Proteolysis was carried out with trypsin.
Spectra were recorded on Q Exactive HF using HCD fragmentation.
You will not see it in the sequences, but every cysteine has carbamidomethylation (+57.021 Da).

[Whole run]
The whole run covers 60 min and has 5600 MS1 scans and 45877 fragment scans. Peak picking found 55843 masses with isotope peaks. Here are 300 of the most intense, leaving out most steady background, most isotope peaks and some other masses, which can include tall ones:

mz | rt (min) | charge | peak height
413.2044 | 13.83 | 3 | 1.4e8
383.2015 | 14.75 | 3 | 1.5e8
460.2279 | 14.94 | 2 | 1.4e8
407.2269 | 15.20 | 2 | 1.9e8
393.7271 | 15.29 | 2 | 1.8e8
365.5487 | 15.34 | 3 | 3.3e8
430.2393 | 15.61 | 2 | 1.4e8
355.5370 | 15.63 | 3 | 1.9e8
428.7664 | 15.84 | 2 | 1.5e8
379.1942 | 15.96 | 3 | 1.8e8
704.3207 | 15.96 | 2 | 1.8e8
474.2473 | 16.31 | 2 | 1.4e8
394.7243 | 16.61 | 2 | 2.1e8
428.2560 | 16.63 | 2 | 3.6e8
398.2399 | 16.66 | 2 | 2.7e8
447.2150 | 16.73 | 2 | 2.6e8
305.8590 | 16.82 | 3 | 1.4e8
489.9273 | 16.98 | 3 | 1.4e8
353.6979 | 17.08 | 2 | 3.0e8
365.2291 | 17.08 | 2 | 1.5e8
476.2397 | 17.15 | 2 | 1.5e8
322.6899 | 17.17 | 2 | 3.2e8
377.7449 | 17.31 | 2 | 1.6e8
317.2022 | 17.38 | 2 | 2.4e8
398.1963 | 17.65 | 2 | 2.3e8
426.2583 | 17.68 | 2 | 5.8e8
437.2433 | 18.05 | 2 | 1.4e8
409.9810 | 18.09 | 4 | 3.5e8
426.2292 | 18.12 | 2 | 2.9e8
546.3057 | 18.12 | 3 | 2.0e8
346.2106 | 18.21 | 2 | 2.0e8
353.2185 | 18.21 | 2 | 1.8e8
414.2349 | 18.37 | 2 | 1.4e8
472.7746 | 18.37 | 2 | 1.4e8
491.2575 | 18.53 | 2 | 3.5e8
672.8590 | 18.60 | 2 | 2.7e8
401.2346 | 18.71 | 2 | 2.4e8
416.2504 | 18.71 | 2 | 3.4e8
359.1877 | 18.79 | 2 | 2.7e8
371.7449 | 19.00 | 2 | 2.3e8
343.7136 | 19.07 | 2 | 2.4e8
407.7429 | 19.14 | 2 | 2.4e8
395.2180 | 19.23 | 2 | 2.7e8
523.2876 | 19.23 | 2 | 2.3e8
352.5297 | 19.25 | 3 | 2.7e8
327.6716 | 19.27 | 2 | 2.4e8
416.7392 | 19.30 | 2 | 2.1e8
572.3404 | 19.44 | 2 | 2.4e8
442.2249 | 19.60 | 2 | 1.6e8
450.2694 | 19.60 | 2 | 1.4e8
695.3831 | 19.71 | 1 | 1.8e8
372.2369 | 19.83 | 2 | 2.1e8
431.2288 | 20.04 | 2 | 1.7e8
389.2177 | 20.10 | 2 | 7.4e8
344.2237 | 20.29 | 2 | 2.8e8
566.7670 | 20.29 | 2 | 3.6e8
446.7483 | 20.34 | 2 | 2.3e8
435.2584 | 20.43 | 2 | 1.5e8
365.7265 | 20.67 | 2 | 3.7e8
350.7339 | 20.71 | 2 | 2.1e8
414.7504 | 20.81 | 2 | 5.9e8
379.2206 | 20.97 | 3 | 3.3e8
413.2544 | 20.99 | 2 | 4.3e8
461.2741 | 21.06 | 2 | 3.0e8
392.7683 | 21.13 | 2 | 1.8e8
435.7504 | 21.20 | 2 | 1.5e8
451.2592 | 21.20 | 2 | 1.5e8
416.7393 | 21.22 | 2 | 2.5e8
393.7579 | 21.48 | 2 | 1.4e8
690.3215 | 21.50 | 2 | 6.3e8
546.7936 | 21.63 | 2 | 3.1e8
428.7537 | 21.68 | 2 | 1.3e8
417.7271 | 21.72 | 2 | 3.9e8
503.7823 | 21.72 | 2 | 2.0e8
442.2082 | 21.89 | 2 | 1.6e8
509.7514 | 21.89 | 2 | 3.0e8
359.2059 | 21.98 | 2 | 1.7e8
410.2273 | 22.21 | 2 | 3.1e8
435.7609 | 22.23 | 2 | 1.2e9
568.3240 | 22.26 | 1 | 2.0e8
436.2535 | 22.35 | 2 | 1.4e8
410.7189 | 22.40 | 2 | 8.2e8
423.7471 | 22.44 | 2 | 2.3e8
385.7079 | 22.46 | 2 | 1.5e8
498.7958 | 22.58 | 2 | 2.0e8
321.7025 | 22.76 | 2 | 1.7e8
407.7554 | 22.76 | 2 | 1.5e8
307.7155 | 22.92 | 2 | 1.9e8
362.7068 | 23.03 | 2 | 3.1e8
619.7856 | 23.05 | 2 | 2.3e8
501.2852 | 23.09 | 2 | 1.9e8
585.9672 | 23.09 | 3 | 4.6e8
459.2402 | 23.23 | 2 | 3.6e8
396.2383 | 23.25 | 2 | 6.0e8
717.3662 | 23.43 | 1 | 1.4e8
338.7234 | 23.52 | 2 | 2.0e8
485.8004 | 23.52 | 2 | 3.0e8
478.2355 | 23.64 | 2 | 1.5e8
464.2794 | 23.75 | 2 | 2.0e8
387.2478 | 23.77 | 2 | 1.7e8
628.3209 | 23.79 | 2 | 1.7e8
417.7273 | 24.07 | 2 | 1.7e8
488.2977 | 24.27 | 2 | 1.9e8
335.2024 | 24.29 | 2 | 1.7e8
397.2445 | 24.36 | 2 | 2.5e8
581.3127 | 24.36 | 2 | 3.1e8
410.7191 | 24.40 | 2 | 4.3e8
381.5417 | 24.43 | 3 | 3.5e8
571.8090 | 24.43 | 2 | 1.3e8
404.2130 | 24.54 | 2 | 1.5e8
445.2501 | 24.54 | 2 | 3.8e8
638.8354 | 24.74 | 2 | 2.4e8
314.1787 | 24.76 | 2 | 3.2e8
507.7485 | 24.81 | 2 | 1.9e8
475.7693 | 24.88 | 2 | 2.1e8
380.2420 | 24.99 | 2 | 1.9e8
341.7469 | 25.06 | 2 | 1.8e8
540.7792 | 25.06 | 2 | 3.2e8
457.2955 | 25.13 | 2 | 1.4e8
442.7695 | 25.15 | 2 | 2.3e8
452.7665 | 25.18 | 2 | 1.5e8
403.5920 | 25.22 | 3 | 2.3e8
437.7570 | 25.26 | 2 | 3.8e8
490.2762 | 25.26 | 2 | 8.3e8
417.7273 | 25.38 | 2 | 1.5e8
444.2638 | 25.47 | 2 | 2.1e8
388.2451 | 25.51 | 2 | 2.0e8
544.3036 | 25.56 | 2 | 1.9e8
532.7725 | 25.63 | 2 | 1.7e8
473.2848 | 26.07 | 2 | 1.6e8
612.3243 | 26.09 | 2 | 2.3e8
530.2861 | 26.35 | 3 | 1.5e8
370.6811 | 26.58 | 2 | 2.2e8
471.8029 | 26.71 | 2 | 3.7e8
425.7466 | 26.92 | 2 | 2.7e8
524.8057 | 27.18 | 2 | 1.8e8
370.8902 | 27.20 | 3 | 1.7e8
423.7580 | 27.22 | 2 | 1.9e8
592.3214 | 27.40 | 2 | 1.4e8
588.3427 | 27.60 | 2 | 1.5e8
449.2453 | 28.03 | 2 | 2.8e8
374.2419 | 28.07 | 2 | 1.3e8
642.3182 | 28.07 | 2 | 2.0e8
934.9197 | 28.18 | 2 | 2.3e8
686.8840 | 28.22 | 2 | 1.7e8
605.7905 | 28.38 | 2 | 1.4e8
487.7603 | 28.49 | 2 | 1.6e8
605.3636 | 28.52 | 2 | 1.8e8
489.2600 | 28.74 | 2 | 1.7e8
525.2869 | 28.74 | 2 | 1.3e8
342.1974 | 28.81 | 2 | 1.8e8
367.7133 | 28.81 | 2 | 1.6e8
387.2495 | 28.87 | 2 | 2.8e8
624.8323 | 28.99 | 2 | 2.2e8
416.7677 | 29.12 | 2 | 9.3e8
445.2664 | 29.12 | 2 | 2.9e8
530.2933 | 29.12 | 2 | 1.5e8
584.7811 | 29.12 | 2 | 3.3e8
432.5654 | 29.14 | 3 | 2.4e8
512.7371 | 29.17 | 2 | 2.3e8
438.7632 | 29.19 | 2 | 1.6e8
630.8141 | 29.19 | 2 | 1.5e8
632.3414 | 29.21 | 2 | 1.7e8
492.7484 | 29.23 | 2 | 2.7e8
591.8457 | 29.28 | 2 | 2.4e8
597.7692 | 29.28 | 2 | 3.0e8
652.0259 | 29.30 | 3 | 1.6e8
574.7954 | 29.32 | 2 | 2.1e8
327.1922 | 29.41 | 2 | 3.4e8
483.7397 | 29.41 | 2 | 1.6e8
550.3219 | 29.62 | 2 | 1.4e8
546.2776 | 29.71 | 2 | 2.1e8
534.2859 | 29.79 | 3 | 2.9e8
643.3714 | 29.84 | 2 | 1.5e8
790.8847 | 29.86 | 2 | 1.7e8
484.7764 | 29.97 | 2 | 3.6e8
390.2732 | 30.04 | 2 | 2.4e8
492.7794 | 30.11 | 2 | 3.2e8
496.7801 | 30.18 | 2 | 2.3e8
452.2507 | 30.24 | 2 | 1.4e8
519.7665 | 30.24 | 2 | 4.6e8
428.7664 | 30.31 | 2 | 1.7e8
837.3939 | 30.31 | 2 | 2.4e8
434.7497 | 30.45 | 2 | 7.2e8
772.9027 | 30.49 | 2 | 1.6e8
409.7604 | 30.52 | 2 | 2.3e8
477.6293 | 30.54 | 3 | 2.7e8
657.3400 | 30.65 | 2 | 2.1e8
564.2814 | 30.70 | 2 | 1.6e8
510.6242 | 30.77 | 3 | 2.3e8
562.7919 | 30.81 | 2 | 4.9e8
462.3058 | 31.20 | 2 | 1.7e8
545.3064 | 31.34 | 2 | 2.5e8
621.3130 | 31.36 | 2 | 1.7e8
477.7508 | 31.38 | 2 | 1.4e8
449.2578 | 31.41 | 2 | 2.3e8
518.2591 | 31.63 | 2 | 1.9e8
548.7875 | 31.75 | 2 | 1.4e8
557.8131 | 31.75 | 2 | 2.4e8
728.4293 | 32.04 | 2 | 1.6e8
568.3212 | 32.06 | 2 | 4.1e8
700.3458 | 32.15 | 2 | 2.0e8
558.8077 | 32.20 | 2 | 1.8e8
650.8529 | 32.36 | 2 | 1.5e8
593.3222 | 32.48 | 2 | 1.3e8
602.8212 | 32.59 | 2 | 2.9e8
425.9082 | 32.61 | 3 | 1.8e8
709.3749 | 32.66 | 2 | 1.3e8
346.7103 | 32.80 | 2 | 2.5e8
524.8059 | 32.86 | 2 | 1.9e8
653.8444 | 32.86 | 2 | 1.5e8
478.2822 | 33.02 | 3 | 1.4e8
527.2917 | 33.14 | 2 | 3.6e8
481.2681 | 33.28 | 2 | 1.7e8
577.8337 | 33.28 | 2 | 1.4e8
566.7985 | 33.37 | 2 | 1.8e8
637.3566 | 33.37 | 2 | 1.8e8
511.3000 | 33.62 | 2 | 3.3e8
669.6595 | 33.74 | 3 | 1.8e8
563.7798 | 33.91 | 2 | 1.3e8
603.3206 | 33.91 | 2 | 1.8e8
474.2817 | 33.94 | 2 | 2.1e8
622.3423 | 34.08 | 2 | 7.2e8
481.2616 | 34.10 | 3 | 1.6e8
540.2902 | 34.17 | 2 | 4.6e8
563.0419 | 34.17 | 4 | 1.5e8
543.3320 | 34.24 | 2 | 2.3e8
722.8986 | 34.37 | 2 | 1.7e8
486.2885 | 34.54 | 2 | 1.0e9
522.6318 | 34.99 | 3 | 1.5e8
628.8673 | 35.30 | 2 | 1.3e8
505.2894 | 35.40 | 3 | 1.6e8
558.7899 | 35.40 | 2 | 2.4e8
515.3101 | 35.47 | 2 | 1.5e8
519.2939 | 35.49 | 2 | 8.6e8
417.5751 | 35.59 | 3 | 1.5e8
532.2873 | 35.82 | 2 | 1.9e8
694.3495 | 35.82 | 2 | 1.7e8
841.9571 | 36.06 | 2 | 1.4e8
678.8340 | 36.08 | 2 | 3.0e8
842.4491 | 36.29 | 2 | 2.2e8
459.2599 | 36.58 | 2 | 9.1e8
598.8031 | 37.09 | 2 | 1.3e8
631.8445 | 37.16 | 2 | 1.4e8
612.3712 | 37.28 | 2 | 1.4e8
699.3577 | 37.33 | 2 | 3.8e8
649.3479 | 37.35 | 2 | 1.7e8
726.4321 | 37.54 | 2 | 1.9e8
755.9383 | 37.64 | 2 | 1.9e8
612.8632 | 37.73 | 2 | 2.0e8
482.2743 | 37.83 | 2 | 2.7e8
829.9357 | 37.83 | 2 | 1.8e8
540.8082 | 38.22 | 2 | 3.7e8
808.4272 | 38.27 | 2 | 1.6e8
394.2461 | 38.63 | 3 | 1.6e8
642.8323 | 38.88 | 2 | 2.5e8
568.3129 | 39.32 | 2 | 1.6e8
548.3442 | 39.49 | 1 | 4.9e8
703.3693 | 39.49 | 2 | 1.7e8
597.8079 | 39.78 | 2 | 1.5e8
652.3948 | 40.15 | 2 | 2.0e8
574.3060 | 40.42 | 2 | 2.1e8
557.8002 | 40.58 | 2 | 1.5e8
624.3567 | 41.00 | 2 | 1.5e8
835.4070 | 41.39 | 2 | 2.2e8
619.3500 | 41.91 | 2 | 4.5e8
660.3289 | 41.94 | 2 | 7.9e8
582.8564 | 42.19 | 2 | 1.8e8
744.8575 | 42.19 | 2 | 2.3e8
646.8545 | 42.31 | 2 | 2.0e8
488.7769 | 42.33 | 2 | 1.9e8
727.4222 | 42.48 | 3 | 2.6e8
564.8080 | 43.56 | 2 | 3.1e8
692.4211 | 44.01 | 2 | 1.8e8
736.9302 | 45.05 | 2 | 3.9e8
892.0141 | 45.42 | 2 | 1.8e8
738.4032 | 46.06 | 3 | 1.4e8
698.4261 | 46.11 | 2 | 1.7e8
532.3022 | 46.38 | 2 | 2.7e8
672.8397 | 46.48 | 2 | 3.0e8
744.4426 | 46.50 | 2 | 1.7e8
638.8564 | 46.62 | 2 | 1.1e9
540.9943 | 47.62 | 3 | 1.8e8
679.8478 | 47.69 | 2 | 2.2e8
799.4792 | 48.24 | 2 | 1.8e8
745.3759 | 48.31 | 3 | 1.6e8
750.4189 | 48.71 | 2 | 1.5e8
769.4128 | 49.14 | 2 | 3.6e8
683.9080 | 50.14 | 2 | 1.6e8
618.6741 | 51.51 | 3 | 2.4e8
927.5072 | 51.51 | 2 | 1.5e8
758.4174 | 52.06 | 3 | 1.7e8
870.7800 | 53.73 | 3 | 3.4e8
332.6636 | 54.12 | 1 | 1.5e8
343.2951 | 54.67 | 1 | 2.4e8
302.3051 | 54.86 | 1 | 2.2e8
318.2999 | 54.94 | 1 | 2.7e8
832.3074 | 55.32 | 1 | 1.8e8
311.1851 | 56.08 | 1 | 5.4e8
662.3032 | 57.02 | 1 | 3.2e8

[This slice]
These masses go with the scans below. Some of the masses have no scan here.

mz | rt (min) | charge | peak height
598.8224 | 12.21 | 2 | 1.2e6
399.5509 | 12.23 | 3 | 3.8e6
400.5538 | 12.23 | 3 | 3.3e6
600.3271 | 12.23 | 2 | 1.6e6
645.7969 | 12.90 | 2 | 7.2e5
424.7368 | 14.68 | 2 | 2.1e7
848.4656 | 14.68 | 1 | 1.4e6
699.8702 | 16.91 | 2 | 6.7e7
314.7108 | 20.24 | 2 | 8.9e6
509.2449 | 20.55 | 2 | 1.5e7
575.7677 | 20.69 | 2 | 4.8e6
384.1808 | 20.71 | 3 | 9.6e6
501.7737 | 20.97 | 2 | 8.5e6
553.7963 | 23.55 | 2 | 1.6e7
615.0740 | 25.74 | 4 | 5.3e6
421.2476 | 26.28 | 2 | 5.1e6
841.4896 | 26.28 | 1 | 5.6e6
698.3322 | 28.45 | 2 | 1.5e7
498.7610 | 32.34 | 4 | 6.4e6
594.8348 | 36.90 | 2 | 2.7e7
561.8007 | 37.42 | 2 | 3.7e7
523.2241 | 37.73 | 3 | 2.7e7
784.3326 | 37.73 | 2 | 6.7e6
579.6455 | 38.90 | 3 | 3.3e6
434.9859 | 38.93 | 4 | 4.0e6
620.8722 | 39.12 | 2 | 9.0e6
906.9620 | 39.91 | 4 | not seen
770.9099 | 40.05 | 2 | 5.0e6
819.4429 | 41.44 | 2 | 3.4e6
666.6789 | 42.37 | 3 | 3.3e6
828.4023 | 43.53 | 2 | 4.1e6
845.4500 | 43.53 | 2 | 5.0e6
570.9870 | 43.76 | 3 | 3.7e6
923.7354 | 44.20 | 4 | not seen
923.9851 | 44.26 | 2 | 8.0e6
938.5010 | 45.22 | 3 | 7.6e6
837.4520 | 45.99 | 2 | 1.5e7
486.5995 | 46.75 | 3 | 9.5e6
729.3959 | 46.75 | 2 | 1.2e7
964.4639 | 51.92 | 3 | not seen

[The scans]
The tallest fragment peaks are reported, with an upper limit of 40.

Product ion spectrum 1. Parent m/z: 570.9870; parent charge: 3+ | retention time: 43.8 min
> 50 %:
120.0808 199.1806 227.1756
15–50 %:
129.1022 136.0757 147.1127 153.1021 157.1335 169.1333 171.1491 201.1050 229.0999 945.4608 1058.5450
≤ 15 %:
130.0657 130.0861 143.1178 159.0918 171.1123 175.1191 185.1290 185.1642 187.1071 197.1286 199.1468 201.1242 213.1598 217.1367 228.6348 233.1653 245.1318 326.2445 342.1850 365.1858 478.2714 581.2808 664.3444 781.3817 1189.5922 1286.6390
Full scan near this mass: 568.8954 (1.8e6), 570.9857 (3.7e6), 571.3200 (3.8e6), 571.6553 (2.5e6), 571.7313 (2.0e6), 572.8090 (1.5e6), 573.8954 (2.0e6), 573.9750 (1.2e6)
Plausible peptides:
  LLVVPMIGSHWLSMK - 99%
Annotation: y1-H2O at 129.10; y1-NH3 at 130.09; internal IG-CO at 143.12; y1 at 147.11; immonium W at 159.09; internal VP-CO at 169.13; internal IG at 171.11; internal LV-CO at 185.16; internal VP at 197.13; a2 at 199.18; internal PM-CO at 201.11; internal LS at 201.12; internal LV at 213.16; internal MI-CO at 217.14; b2 at 227.18; internal PM at 229.10; internal MI at 245.13; b3 at 326.24; internal PMI at 342.19; y3 at 365.19; y4 at 478.27; y5 at 664.34; y8 at 945.46; y9 at 1058.55; y10 at 1189.59; y11 at 1286.64

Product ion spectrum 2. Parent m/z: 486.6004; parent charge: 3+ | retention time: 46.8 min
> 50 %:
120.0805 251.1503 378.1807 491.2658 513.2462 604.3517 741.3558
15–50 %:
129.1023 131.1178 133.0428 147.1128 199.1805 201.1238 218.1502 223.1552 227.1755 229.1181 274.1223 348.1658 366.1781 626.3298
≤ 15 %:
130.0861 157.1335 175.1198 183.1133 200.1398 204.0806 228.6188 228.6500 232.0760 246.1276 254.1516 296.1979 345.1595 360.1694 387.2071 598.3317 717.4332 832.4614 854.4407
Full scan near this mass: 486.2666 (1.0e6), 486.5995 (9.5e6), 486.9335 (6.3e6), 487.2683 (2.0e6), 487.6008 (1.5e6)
Plausible peptides:
  HLDFLDILLCAK - 99%
Annotation: immonium F at 120.08; y1-H2O at 129.10; y1-NH3 at 130.09; immonium C(cam) at 133.04; y1 at 147.11; internal IL-CO at 199.18; y2-H2O at 200.14; y2-NH3 at 201.12; internal CA-CO at 204.08; y2 at 218.15; a2 at 223.16; internal IL at 227.18; internal LD at 229.12; internal CA at 232.08; internal LC-CO at 246.13; b2 at 251.15; internal LC at 274.12; internal LCA at 345.16; b3-H2O at 348.17; y3-H2O at 360.17; b3 at 366.18; y3 at 378.18; internal LLC at 387.21; y4 at 491.27; b4 at 513.25; a5 at 598.33; y5 at 604.35; b5 at 626.33; y6 at 717.43; b6 at 741.36; y7 at 832.46; b7 at 854.44

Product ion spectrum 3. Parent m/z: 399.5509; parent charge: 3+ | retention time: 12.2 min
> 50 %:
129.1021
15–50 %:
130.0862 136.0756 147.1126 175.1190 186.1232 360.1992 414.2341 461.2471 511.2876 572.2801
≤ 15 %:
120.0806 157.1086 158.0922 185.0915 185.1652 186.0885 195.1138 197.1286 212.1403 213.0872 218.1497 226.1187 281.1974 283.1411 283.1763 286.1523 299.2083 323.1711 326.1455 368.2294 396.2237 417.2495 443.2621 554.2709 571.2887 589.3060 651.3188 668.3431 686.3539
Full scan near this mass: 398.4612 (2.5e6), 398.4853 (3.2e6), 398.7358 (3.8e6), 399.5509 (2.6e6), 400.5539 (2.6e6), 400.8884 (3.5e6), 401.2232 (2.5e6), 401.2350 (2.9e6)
Plausible peptides:
  GKIDPPQTGQR - 99%
Annotation: y1-H2O at 157.11; y1-NH3 at 158.09; y1 at 175.12; internal DP-CO at 185.09; internal GQ at 186.09; b2 at 186.12; internal PP at 195.11; internal DP at 213.09; internal PQ at 226.12; b3-H2O at 281.20; y2-NH3 at 286.15; b3 at 299.21; internal PPQ at 323.17; y3 at 360.20; b4-H2O at 396.22; b4 at 414.23; y4 at 461.25; b5 at 511.29; y5-NH3 at 572.28; y5 at 589.31; y6-H2O at 668.34; y6 at 686.35

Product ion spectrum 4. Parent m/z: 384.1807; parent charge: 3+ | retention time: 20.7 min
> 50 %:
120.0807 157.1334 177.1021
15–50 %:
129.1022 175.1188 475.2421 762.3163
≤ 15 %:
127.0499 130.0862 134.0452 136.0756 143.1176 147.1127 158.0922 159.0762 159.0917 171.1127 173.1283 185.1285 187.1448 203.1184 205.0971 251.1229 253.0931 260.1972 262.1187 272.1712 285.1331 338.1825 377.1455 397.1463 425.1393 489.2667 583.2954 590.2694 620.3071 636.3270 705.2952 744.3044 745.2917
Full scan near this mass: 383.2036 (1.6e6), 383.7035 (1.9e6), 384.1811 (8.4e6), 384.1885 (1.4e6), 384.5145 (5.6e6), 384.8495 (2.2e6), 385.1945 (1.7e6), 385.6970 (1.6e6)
Plausible peptides:
  ALGFGDDHYR - 99%
Annotation: immonium F at 120.08; immonium Y at 136.08; internal LG-CO at 143.12; a2 at 157.13; y1-NH3 at 158.09; internal LG at 171.11; y1 at 175.12; internal GF-CO at 177.10; b2 at 185.13; internal GF at 205.10; internal DH at 253.09; internal GFG at 262.12; y2 at 338.18; internal GFGD at 377.15; internal GDDH at 425.14; y3 at 475.24; y4 at 590.27; y5 at 705.30; y6-H2O at 744.30; y6-NH3 at 745.29; y6 at 762.32

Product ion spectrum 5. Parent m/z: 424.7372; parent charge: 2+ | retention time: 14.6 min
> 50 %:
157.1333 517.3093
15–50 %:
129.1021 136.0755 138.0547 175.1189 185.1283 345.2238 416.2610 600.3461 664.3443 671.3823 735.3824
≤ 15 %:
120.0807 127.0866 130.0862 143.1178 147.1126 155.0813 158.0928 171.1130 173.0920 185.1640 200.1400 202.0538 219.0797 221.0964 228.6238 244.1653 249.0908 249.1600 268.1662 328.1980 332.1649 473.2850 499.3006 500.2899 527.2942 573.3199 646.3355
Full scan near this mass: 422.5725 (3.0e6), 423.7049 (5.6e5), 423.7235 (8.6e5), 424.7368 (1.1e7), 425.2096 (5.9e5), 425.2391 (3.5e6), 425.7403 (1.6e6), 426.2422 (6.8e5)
Plausible peptides:
  LAM[Oxidation]TAGIR - 99%
Annotation: internal GI-CO at 143.12; internal TA-H2O at 155.08; a2 at 157.13; y1-NH3 at 158.09; internal GI at 171.11; internal TA at 173.09; y1 at 175.12; b2 at 185.13; internal AM[Oxidation] at 219.08; internal M[Oxidation]T-CO at 221.10; internal M[Oxidation]T at 249.09; b3-CH4SO at 268.17; y3-NH3 at 328.20; b3 at 332.16; y3 at 345.22; y4 at 416.26; y5-H2O at 499.30; y5 at 517.31; y6-CH4SO at 600.35; y6-H2O at 646.34; y6 at 664.34; y7-CH4SO at 671.38; y7 at 735.38

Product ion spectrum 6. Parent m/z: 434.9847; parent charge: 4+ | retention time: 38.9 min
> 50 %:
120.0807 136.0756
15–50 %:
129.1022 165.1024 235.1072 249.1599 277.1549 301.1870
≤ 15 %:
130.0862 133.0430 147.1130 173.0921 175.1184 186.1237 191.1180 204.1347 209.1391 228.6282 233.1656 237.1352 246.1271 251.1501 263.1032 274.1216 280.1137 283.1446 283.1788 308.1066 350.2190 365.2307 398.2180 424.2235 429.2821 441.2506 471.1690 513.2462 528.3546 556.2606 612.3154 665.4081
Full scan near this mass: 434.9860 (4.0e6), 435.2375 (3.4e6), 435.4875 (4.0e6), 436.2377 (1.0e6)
Plausible peptides:
  LYFCIDFLHVKPGK - 99%
Annotation: immonium F at 120.08; y1-H2O at 129.10; y1-NH3 at 130.09; immonium C(cam) at 133.04; immonium Y at 136.08; y1 at 147.11; y2-H2O at 186.12; y2 at 204.13; internal HV-CO at 209.14; internal DF-CO at 235.11; internal HV at 237.14; internal CI-CO at 246.13; a2 at 249.16; internal LH at 251.15; internal DF at 263.10; internal CI at 274.12; b2 at 277.15; internal FC-CO at 280.11; y3-H2O at 283.18; y3 at 301.19; internal FC at 308.11; internal LHV at 350.22; internal HVK at 365.23; internal FLH at 398.22; b3 at 424.22; y4 at 429.28; internal YFC at 471.17; internal DFLH at 513.25; y5 at 528.35; y6 at 665.41

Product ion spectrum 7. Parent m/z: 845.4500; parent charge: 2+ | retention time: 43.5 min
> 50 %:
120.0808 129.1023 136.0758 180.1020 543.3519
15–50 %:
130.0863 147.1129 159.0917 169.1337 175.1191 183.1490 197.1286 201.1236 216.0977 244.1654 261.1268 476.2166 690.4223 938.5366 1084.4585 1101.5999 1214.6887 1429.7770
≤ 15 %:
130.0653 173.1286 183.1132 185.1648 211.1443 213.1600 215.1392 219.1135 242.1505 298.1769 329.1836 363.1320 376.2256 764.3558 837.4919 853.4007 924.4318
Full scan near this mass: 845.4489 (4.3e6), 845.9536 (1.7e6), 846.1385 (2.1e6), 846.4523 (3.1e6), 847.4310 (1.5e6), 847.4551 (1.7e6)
Plausible peptides:
  IM[Oxidation]SQLYTFFPSIVK - 99%
Annotation: immonium F at 120.08; y1-H2O at 129.10; y1-NH3 at 130.09; immonium Y at 136.08; y1 at 147.11; internal SI-CO at 173.13; internal SI-H2O at 183.11; internal IV-CO at 185.16; b2-CH4SO at 197.13; internal SI at 201.12; internal IV at 213.16; internal SQ at 216.10; internal QL at 242.15; b2 at 261.13; internal PSI at 298.18; internal SQL at 329.18; internal M[Oxidation]SQ at 363.13; b4 at 476.22; y5 at 543.35; y6 at 690.42; y7 at 837.49; y8 at 938.54; y9 at 1101.60; y10 at 1214.69; y12 at 1429.78

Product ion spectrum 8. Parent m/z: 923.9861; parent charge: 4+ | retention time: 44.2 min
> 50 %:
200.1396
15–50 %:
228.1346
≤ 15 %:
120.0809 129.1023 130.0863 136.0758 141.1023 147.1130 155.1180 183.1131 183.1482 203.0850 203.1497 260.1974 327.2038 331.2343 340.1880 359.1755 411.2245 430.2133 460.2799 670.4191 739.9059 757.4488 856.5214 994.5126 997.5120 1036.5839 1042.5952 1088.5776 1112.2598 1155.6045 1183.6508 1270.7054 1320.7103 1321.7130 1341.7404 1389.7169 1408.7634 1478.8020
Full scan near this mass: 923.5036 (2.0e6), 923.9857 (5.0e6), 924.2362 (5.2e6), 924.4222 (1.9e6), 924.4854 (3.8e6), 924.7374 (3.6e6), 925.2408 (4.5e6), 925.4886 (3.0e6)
Plausible peptides:
  NIMAATLTVHDHLVHFYHLHALDWVSPIEALK with an M+1 precursor - 80%
  NIMAATLTVHDHLVHFYHLHALDWVSPLEALK with an M+1 precursor - 15%
The sequence fits with Ile and with Leu.
Annotation, taking the likeliest candidate: immonium F at 120.08; y1-H2O at 129.10; y1-NH3 at 130.09; immonium Y at 136.08; y1 at 147.11; a2 at 200.14; internal MA at 203.09; b2 at 228.13; y2 at 260.20; y3 at 331.23; internal PIE at 340.19; b3 at 359.18; internal PIEA at 411.22; b4 at 430.21; y4 at 460.28; y6 at 670.42; y13²⁺ at 739.91; y7 at 757.45; y8 at 856.52; y9 at 1042.60; y18²⁺ at 1088.58; y30³⁺ at 1155.60; y11 at 1270.71; y12 at 1341.74; y13 at 1478.80

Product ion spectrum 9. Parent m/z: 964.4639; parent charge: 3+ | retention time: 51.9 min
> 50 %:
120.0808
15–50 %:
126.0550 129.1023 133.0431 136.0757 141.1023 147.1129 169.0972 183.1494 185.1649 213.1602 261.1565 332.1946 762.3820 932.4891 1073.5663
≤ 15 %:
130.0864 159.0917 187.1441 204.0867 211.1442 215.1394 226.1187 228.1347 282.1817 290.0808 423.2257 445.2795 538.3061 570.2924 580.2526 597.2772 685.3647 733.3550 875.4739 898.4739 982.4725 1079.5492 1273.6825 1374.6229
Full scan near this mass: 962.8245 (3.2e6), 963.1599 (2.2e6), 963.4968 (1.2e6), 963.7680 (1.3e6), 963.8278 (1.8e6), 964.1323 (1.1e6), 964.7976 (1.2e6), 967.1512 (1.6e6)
Plausible peptides: none found

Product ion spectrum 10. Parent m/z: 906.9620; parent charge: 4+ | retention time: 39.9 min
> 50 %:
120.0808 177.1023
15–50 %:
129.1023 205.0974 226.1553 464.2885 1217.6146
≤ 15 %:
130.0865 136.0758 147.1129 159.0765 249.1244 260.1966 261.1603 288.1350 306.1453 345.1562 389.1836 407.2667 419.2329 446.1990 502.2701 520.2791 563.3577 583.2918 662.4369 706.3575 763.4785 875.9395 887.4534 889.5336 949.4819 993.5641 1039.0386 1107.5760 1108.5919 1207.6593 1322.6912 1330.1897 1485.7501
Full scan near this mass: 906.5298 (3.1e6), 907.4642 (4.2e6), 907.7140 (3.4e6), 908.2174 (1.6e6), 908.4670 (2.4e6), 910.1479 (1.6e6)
Plausible peptides:
  GFTGTFLIEPKPMEPTKHQYDVDTETVVGFLK - 99%
Annotation: immonium F at 120.08; y1-H2O at 129.10; y1-NH3 at 130.09; immonium Y at 136.08; y1 at 147.11; internal TG at 159.08; a2 at 177.10; b2 at 205.10; internal PK at 226.16; internal FT at 249.12; y2 at 260.20; internal FL at 261.16; b3-H2O at 288.14; b3 at 306.15; b4-H2O at 345.16; y3 at 407.27; internal GTFL at 419.23; y4 at 464.29; y5 at 563.36; internal PKPME at 583.29; b7-H2O at 706.36; y7 at 763.48; y15²⁺ at 875.94; y9 at 993.56; y18²⁺ at 1039.04; y10 at 1108.59; y11 at 1207.66; y21²⁺ at 1217.61; y12 at 1322.69; y23²⁺ at 1330.19; y13 at 1485.75

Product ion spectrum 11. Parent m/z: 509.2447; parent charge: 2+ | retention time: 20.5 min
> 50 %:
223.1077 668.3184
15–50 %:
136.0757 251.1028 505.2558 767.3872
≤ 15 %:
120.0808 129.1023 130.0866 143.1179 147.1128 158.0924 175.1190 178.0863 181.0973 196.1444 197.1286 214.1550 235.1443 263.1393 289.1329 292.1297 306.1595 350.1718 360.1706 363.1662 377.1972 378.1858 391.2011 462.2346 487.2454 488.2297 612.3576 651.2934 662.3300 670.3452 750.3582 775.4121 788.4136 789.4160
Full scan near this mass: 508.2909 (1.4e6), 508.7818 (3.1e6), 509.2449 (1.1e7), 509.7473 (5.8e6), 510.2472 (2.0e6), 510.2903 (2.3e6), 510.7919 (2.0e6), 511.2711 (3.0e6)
Plausible peptides:
  SYVYQAMR - 99%
Annotation: immonium Y at 136.08; y1-NH3 at 158.09; y1 at 175.12; a2 at 223.11; internal YV-CO at 235.14; b2 at 251.10; internal YV at 263.14; y2-NH3 at 289.13; internal YQ at 292.13; y2 at 306.16; b3 at 350.17; y3-NH3 at 360.17; internal YQA at 363.17; y3 at 377.20; internal VYQ at 391.20; internal VYQA at 462.23; y4-H2O at 487.25; y4-NH3 at 488.23; y4 at 505.26; y5-NH3 at 651.29; y5 at 668.32; y6-NH3 at 750.36; y6 at 767.39

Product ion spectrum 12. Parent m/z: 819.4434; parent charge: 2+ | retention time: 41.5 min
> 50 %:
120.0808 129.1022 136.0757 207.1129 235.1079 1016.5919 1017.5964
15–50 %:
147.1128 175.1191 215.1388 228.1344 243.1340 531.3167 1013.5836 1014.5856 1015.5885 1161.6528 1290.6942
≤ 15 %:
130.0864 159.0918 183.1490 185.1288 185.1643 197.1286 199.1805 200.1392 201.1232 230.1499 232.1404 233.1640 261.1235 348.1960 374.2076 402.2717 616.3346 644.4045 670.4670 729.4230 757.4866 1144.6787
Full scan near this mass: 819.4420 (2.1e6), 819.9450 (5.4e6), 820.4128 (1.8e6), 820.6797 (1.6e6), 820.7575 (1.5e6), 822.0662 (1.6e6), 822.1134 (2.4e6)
Plausible peptides:
  SFIEGSPYLIELAAK - 99%
Annotation: immonium F at 120.08; y1-H2O at 129.10; y1-NH3 at 130.09; immonium Y at 136.08; y1 at 147.11; internal LA at 185.13; y2-H2O at 200.14; y2-NH3 at 201.12; a2 at 207.11; internal IE-CO at 215.14; b2 at 235.11; internal IE at 243.13; internal PY at 261.12; b3 at 348.20; internal PYL at 374.21; y4 at 402.27; y5 at 531.32; internal PYLIE at 616.33; y6 at 644.40; internal PYLIEL at 729.42; y7 at 757.49; y9 at 1017.60; y11 at 1161.65; y12 at 1290.69

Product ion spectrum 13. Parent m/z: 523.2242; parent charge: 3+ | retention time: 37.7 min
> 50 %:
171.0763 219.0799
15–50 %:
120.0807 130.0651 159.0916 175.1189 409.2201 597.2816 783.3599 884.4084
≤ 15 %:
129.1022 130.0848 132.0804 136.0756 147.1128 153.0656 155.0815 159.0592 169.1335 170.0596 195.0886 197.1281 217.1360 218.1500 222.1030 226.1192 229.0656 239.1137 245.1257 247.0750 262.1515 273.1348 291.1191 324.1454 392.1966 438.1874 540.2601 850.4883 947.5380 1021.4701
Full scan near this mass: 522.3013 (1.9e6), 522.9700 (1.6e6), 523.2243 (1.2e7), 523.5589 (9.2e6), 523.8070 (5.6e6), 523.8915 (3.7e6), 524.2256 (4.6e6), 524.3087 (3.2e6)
Plausible peptides:
  DMNWHTWGMFSR - 99%
Annotation: immonium F at 120.08; immonium W at 159.09; y1 at 175.12; a2 at 219.08; b2-H2O at 229.07; internal HT at 239.11; y2-NH3 at 245.13; b2 at 247.08; y2 at 262.15; internal WH at 324.15; y3-NH3 at 392.20; y3 at 409.22; internal NWH at 438.19; y4 at 540.26; y5 at 597.28; y6 at 783.36; y7 at 884.41; y8 at 1021.47

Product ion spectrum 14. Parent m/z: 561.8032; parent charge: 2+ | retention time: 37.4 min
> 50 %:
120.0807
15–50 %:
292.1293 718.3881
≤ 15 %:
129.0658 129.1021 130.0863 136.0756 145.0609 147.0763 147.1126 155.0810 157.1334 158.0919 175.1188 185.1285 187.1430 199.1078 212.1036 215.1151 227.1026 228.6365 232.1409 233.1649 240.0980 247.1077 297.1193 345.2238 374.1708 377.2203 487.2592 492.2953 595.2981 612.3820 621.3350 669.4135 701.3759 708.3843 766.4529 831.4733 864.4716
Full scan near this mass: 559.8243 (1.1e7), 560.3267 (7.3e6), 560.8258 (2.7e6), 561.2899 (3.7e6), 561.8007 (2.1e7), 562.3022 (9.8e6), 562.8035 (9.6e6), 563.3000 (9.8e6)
Plausible peptides:
  SGFIPEFIGR - 95%
Annotation: immonium F at 120.08; b2 at 145.06; y1-NH3 at 158.09; y1 at 175.12; internal PE-CO at 199.11; y2-NH3 at 215.12; internal PE at 227.10; y2 at 232.14; b3 at 292.13; y3 at 345.22; internal PEF at 374.17; y4 at 492.30; y5 at 621.34; y6 at 718.39; y7 at 831.47

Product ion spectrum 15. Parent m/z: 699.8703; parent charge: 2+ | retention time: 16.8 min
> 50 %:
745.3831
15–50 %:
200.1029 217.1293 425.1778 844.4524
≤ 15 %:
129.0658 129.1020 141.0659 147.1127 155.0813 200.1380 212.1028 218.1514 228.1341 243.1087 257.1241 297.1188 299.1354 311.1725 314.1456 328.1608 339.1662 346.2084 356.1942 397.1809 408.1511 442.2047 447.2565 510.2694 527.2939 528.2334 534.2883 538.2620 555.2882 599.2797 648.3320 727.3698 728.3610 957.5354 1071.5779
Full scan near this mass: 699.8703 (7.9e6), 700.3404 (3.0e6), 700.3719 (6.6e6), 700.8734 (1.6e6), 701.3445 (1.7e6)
Plausible peptides: none found

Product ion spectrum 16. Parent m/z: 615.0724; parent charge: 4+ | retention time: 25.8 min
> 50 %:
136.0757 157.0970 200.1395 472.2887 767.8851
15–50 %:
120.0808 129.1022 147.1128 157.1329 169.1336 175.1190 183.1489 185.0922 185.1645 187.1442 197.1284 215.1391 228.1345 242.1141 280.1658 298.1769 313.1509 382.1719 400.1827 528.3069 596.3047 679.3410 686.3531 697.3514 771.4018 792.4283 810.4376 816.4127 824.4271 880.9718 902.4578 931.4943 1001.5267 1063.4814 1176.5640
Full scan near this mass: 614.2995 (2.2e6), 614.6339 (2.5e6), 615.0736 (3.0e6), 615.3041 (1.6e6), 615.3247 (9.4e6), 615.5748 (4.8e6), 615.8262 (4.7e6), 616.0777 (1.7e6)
Plausible peptides:
  SPGSAPVTLIYSNDKRPSDIPSR - 98%
Annotation: immonium Y at 136.08; a2 at 157.10; internal PV-CO at 169.13; y1 at 175.12; b2 at 185.09; internal TL-CO at 187.14; internal PV at 197.13; internal TL at 215.14; y4-NH3²⁺ at 228.13; b3 at 242.11; internal PVT-H2O at 280.17; internal PVT at 298.18; internal PGSA at 313.15; b5-H2O at 382.17; b5 at 400.18; y4 at 472.29; y9²⁺ at 528.31; b7 at 596.30; b8-H2O at 679.34; y12²⁺ at 686.35; b8 at 697.35; y13²⁺ at 767.89; y7 at 771.40; b9-H2O at 792.43; b9 at 810.44; y14²⁺ at 824.43; y15²⁺ at 880.97; y16²⁺ at 931.49

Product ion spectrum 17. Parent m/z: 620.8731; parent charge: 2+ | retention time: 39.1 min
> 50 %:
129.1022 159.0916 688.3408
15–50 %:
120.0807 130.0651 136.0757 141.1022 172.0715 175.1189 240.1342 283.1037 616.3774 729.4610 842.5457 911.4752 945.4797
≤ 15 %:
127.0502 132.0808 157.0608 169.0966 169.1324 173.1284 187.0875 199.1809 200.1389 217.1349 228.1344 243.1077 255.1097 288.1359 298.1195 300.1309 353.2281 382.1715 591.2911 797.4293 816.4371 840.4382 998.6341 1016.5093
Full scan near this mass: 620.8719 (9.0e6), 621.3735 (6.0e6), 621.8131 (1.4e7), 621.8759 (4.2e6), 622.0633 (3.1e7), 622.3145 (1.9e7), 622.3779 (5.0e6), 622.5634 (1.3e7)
Plausible peptides:
  GNAGVLISQILR - 99%
Annotation: b2 at 172.07; y1 at 175.12; internal AGV at 228.13; b3 at 243.11; b4-NH3 at 283.10; b4 at 300.13; b5-NH3 at 382.17; y5 at 616.38; y6 at 729.46; y7 at 842.55; y9 at 998.63

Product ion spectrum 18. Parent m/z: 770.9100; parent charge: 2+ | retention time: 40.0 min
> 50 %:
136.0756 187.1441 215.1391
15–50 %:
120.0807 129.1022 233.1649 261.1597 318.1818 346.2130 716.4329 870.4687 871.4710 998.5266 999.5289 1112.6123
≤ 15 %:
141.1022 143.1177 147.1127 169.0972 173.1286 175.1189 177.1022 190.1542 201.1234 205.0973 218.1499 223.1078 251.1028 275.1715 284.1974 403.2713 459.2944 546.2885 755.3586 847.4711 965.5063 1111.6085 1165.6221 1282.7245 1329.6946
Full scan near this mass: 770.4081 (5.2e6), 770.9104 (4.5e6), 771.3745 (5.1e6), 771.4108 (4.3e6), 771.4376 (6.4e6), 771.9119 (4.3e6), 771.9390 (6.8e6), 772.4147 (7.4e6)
Plausible peptides:
  TLYSLDMGSLIAGAK with an M+1 precursor - 99%
Annotation: y1-H2O at 129.10; immonium Y at 136.08; y1 at 147.11; a2 at 187.14; y2-NH3 at 201.12; b2 at 215.14; y2 at 218.15; internal YS-CO at 223.11; internal YS at 251.10; y3 at 275.17; y5 at 459.29; y8 at 716.43; y9 at 847.47

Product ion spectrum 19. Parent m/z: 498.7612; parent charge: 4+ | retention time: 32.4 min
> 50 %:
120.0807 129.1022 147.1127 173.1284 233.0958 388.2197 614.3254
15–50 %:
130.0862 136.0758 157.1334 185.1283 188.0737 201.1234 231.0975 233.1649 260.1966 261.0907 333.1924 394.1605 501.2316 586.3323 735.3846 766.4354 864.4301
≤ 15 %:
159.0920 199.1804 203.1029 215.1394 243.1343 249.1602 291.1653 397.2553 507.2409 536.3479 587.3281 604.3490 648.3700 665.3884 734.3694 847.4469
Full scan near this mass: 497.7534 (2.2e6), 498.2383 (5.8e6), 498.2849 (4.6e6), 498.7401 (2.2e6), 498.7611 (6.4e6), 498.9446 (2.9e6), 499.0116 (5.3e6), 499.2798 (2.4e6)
Plausible peptides:
  ISIEMHGTLEDQLQHLK - 90%
Annotation: y1-H2O at 129.10; y1-NH3 at 130.09; y1 at 147.11; a2 at 173.13; b2 at 201.12; y2 at 260.20; y3 at 397.26

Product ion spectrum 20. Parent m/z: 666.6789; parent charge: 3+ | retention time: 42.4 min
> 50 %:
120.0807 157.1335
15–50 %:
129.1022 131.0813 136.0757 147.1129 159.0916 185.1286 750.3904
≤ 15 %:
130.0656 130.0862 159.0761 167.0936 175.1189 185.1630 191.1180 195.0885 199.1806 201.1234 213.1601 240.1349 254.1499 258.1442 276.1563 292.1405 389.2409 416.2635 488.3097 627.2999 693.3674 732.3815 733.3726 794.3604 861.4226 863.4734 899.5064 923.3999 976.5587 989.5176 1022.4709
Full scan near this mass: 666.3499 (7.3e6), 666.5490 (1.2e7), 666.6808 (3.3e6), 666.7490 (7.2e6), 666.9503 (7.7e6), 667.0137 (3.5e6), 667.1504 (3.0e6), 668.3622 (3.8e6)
Plausible peptides:
  NLHDWQEVLLGNYIAGR - 99%
Annotation: immonium Y at 136.08; immonium W at 159.09; y1 at 175.12; y4 at 416.26; y6 at 693.37; y7 at 750.39; b6 at 794.36; y8 at 863.47; b7 at 923.40; y9 at 976.56; b8 at 1022.47

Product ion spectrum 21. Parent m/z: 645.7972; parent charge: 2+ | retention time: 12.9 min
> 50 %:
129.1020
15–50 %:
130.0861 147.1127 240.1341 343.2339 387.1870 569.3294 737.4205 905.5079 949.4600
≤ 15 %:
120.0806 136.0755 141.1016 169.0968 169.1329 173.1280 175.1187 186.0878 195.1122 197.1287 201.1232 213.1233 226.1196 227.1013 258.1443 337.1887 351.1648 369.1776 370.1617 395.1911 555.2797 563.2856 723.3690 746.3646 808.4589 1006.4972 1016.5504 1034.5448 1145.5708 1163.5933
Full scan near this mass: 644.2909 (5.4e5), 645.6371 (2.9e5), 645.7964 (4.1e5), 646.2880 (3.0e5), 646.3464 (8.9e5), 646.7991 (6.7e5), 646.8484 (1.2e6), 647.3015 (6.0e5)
Plausible peptides: no peptide assigned

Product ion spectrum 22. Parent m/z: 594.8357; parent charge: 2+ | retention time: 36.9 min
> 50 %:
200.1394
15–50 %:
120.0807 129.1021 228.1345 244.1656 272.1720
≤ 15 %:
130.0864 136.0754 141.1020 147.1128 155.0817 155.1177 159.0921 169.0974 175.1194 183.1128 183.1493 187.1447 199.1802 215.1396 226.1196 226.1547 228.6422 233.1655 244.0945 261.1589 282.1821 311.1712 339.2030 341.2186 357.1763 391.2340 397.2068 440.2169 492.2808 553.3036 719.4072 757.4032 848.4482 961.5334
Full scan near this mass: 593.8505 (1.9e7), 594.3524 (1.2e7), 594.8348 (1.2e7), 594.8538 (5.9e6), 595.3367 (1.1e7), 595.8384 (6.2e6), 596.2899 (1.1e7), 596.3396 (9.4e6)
Plausible peptides:
  NLIENLTFPK - 99%
Annotation: immonium F at 120.08; y1-H2O at 129.10; y1-NH3 at 130.09; y1 at 147.11; internal LT-CO at 187.14; a2 at 200.14; internal LT at 215.14; y2-H2O at 226.15; b2 at 228.13; internal EN at 244.09; y2 at 244.17; b3 at 341.22; internal IEN at 357.18; y3 at 391.23; y4 at 492.28; y6 at 719.41; y7 at 848.45; y8 at 961.53

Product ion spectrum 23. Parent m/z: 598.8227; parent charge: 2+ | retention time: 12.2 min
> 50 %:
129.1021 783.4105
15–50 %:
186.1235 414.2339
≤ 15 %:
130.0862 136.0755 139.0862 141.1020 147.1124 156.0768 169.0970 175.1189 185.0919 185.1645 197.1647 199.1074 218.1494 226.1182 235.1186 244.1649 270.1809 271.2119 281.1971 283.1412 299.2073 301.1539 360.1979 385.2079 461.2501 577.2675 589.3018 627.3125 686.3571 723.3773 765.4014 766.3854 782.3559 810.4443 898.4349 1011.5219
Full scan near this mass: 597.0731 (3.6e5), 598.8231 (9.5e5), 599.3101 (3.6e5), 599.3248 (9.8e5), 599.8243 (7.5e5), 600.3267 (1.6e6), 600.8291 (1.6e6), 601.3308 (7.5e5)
Same neutral mass as scan 3, in a different charge state and at about the same time. Recurring here: scan 3's b2, b3, b4, y1, y3, y4, y5 and y6.
Plausible peptides:
  GKIDPPQTGQR - 99%
Annotation: b2-NH3 at 169.10; y1 at 175.12; b2 at 186.12; internal PQ at 226.12; a3 at 271.21; b3-H2O at 281.20; b3 at 299.21; y3 at 360.20; b4 at 414.23; y4 at 461.25; y5 at 589.30; y6 at 686.36; y7-H2O at 765.40; y7-NH3 at 766.39; y7 at 783.41; y8 at 898.43; y9 at 1011.52

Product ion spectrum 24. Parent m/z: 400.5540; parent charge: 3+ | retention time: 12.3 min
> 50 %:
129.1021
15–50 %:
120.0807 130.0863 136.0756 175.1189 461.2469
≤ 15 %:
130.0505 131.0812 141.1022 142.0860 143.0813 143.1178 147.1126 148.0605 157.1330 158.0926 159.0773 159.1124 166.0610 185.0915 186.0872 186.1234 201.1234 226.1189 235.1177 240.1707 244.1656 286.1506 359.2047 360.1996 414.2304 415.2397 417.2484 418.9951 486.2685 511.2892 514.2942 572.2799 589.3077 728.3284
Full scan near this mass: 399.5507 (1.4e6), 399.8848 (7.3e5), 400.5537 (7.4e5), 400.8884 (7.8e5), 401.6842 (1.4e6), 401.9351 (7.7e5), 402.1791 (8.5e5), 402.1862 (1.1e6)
Plausible peptides:
  GKIDPPQTGQR with an M+3 precursor - 99%
Annotation: b3-H2O²⁺ at 141.10; y1-NH3 at 158.09; y1 at 175.12; b2 at 186.12; y2-NH3 at 286.15; y3 at 360.20; b4 at 414.23; y4 at 461.25; b5 at 511.29; y5-NH3 at 572.28; y5 at 589.31

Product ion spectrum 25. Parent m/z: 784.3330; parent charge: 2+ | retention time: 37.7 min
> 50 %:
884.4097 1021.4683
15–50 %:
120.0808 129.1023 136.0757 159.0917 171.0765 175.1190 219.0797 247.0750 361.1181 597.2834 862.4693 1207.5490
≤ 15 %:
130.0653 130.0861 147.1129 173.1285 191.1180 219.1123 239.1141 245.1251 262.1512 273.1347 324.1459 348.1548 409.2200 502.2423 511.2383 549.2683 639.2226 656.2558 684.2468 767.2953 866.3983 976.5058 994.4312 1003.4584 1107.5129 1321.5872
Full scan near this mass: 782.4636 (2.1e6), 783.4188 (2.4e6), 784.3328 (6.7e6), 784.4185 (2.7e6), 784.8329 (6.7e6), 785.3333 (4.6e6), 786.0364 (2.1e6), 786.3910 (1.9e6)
The same neutral mass as scan 13, in a different charge state and at about the same time. Recurring here: that scan's b2, y1, y2, y3, y5, y7 and y8.
Plausible peptides:
  DMNWHTWGMFSR - 99%
Annotation: immonium F at 120.08; immonium W at 159.09; y1 at 175.12; a2 at 219.08; internal HT at 239.11; y2-NH3 at 245.13; b2 at 247.08; y2 at 262.15; internal WH at 324.15; b3 at 361.12; y3 at 409.22; y8²⁺ at 511.24; y5 at 597.28; b6-H2O at 767.30; y7-H2O at 866.40; y7 at 884.41; y8-H2O at 1003.46; y8 at 1021.47; y9 at 1207.55; y10 at 1321.59

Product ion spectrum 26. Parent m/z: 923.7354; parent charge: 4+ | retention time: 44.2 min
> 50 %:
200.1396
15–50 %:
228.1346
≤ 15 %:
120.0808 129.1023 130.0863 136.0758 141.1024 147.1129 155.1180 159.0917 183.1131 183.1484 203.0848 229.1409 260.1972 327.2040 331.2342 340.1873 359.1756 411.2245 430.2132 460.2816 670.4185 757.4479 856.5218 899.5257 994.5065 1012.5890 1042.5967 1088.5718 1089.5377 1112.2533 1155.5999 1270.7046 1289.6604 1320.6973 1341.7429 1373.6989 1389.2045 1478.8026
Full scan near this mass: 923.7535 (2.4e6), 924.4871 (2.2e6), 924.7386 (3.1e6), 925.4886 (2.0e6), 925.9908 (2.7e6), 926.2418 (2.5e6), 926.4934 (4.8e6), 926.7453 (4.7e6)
Plausible peptides:
  NIMAATLTVHDHLVHFYHLHALDWVSPIEALK - 70%
  NIMAATLTVHDHLVHFYHLHALDWVSPLEALK - 30%
The sequence fits with Ile and with Leu.
Annotation, taking the likeliest candidate: immonium F at 120.08; y1-H2O at 129.10; y1-NH3 at 130.09; immonium Y at 136.08; y1 at 147.11; immonium W at 159.09; a2 at 200.14; internal MA at 203.08; b2 at 228.13; y2 at 260.20; y3 at 331.23; internal PIE at 340.19; b3 at 359.18; internal PIEA at 411.22; b4 at 430.21; y4 at 460.28; y6 at 670.42; y7 at 757.45; y8 at 856.52; y9 at 1042.60; y18²⁺ at 1088.57; y30³⁺ at 1155.60; y11 at 1270.70; y22²⁺ at 1320.70; y12 at 1341.74; y13 at 1478.80

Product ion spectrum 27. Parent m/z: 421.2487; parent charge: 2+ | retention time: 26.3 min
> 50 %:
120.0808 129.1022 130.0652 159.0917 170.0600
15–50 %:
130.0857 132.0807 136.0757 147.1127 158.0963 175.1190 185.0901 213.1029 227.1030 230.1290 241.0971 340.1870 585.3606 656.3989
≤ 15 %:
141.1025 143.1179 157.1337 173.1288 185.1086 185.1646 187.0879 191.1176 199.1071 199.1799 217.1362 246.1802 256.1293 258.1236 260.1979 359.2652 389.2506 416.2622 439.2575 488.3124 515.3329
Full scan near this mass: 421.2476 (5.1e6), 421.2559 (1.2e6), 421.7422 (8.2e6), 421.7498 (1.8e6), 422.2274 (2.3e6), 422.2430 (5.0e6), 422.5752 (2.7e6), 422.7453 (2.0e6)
Plausible peptides:
  [Acetyl]-AAAAVAAVR - 90%
Annotation: y1 at 175.12; b2 at 185.09; b3 at 256.13; y4 at 416.26; y5 at 515.33

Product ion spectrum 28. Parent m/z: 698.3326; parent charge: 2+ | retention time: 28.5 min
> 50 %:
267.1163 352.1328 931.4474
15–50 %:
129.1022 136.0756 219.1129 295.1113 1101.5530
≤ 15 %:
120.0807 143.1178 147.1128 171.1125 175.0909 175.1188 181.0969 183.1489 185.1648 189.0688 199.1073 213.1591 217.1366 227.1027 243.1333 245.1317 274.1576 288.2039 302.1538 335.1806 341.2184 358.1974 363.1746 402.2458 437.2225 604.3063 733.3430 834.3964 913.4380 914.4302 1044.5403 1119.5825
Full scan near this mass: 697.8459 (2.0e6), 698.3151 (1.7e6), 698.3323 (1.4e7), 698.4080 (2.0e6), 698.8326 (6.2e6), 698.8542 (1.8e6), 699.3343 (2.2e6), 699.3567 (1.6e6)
Plausible peptides:
  YMGLPTESDNLR - 99%
Annotation: immonium Y at 136.08; internal GL-CO at 143.12; internal GL at 171.11; y1 at 175.12; internal PT-H2O at 181.10; internal MG at 189.07; internal PT at 199.11; a2 at 267.12; y2 at 288.20; b2 at 295.11; internal MGL at 302.15; b3 at 352.13; y3 at 402.25; y5 at 604.31; y6 at 733.34; y7 at 834.40; y8-H2O at 913.44; y8-NH3 at 914.43; y8 at 931.45; y9 at 1044.54; y10 at 1101.55

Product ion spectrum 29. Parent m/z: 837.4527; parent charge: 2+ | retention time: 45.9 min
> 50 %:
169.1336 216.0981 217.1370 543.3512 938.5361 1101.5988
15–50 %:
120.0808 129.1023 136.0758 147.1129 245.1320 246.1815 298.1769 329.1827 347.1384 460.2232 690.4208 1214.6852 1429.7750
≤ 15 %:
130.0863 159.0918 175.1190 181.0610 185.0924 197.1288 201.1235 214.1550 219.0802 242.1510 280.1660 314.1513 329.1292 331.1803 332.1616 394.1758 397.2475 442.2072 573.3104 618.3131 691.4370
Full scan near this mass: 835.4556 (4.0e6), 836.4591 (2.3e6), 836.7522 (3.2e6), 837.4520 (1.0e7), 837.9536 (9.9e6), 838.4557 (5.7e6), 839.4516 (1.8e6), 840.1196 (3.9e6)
Compared with scan 7, this peptide measures about 15.99 Da lighter. Shared peaks include scan 7's y1, y5, y6, y8, y9, y10 and y12. Moved by the same mass: that scan's b2 to 245.13, b4 to 460.22.
Plausible peptides:
  IMSQLYTFFPSIVK - 99%
Annotation: immonium F at 120.08; y1-H2O at 129.10; y1-NH3 at 130.09; immonium Y at 136.08; y1 at 147.11; internal PS at 185.09; internal SI at 201.12; internal QL-CO at 214.16; internal SQ at 216.10; a2 at 217.14; internal MS at 219.08; internal QL at 242.15; b2 at 245.13; y2 at 246.18; internal PSI-H2O at 280.17; internal PSI at 298.18; b3-H2O at 314.15; internal MSQ-H2O at 329.13; internal SQL at 329.18; b3 at 332.16; internal MSQ at 347.14; internal PSIV at 397.25; b4 at 460.22; y5 at 543.35; b5 at 573.31; y6 at 690.42; y8 at 938.54; y9 at 1101.60; y10 at 1214.69; y12 at 1429.78

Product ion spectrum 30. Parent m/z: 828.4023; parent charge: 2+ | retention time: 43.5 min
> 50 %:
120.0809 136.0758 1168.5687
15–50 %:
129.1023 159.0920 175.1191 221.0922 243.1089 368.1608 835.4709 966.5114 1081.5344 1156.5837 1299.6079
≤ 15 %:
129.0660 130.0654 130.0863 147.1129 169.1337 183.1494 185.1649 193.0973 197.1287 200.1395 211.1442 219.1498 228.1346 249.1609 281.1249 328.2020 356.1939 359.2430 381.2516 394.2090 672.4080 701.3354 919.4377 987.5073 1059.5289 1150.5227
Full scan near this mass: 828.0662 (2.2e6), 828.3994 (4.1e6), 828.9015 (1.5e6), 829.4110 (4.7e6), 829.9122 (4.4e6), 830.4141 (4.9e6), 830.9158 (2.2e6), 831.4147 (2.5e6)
Plausible peptides:
  GYFMPPVVDMNWAK with an M+1 precursor - 70%
  anything else - 30%
Annotation: immonium F at 120.08; y1-H2O at 129.10; y1-NH3 at 130.09; immonium Y at 136.08; y1 at 147.11; immonium W at 159.09; a2 at 193.10; y2-H2O at 200.14; b2 at 221.09; b3 at 368.16; y9 at 1059.53; y10 at 1156.58

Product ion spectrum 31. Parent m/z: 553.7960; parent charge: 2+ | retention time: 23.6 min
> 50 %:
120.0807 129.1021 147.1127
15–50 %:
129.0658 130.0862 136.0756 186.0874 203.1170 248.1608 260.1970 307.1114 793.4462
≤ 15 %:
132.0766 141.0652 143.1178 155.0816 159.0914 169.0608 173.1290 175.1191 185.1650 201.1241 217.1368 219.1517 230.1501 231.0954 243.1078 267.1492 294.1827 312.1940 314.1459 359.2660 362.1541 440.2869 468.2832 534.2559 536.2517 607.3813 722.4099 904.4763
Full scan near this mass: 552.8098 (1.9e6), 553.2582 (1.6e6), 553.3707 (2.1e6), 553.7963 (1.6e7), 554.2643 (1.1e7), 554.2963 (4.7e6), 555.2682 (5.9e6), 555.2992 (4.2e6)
Plausible peptides:
  AGGQADTFVIK - 99%
Annotation: immonium F at 120.08; b2 at 129.07; y1-H2O at 129.10; y1-NH3 at 130.09; y1 at 147.11; b3 at 186.09; internal GGQ at 243.11; y2 at 260.20; b4 at 314.15; y3 at 359.27; y5 at 607.38; y6 at 722.41; y7 at 793.45; y8-NH3 at 904.48

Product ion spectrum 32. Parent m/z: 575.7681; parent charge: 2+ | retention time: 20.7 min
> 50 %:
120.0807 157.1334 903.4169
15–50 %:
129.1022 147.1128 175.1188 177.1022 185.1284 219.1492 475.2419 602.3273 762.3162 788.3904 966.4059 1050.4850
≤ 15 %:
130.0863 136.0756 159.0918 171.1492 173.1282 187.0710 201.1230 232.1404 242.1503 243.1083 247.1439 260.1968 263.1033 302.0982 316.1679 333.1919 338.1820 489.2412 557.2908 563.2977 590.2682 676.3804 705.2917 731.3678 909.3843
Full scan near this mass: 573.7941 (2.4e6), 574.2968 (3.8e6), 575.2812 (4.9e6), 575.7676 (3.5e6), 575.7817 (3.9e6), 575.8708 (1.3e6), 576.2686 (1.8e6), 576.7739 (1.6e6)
The same neutral mass as scan 4, in a different charge state and at about the same time. The peaks in common include scan 4's b2, y1, y2, y3, y4, y5 and y6.
Plausible peptides:
  ALGFGDDHYR - 99%
Annotation: immonium F at 120.08; immonium Y at 136.08; a2 at 157.13; y1 at 175.12; b2 at 185.13; b3 at 242.15; y2 at 338.18; y3 at 475.24; y4 at 590.27; y5 at 705.29; y6 at 762.32; y7 at 909.38; y8 at 966.41

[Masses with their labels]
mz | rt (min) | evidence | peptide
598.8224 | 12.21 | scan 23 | GKIDPPQTGQR
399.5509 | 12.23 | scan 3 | GKIDPPQTGQR
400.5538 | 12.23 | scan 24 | GKIDPPQTGQR with an M+3 precursor
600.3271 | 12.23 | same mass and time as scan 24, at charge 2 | GKIDPPQTGQR with an M+3 precursor
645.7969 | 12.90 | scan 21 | not assigned
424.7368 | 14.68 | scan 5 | LAM[Oxidation]TAGIR
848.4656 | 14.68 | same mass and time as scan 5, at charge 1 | LAM[Oxidation]TAGIR
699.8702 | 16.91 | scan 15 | not assigned
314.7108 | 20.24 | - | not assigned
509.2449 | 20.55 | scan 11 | SYVYQAMR
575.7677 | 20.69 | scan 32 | ALGFGDDHYR
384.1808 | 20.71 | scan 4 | ALGFGDDHYR
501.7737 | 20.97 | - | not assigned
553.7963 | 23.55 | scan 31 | AGGQADTFVIK
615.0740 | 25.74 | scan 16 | SPGSAPVTLIYSNDKRPSDIPSR
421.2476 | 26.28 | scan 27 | [Acetyl]-AAAAVAAVR
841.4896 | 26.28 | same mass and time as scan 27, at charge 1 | [Acetyl]-AAAAVAAVR
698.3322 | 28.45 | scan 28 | YMGLPTESDNLR
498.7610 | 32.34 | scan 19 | ISIEMHGTLEDQLQHLK
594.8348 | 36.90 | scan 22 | NLIENLTFPK
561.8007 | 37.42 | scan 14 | SGFIPEFIGR
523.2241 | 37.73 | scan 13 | DMNWHTWGMFSR
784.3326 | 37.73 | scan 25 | DMNWHTWGMFSR
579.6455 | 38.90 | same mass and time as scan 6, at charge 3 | LYFCIDFLHVKPGK
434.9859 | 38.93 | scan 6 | LYFCIDFLHVKPGK
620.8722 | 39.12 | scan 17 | GNAGVLISQILR
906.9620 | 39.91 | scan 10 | GFTGTFLIEPKPMEPTKHQYDVDTETVVGFLK
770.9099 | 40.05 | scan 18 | TLYSLDMGSLIAGAK with an M+1 precursor
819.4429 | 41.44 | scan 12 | SFIEGSPYLIELAAK
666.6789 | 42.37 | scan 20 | NLHDWQEVLLGNYIAGR
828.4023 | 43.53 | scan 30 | GYFMPPVVDMNWAK with an M+1 precursor (uncertain)
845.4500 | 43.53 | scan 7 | IM[Oxidation]SQLYTFFPSIVK
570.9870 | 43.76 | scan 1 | LLVVPMIGSHWLSMK
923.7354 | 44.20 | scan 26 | NIMAATLTVHDHLVHFYHLHALDWVSPIEALK (I or L uncertain)
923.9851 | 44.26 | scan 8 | NIMAATLTVHDHLVHFYHLHALDWVSPIEALK with an M+1 precursor (I or L uncertain)
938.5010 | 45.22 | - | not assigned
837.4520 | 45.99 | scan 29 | IMSQLYTFFPSIVK
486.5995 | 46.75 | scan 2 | HLDFLDILLCAK
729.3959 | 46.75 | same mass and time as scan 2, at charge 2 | HLDFLDILLCAK
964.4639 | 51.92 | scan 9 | not assigned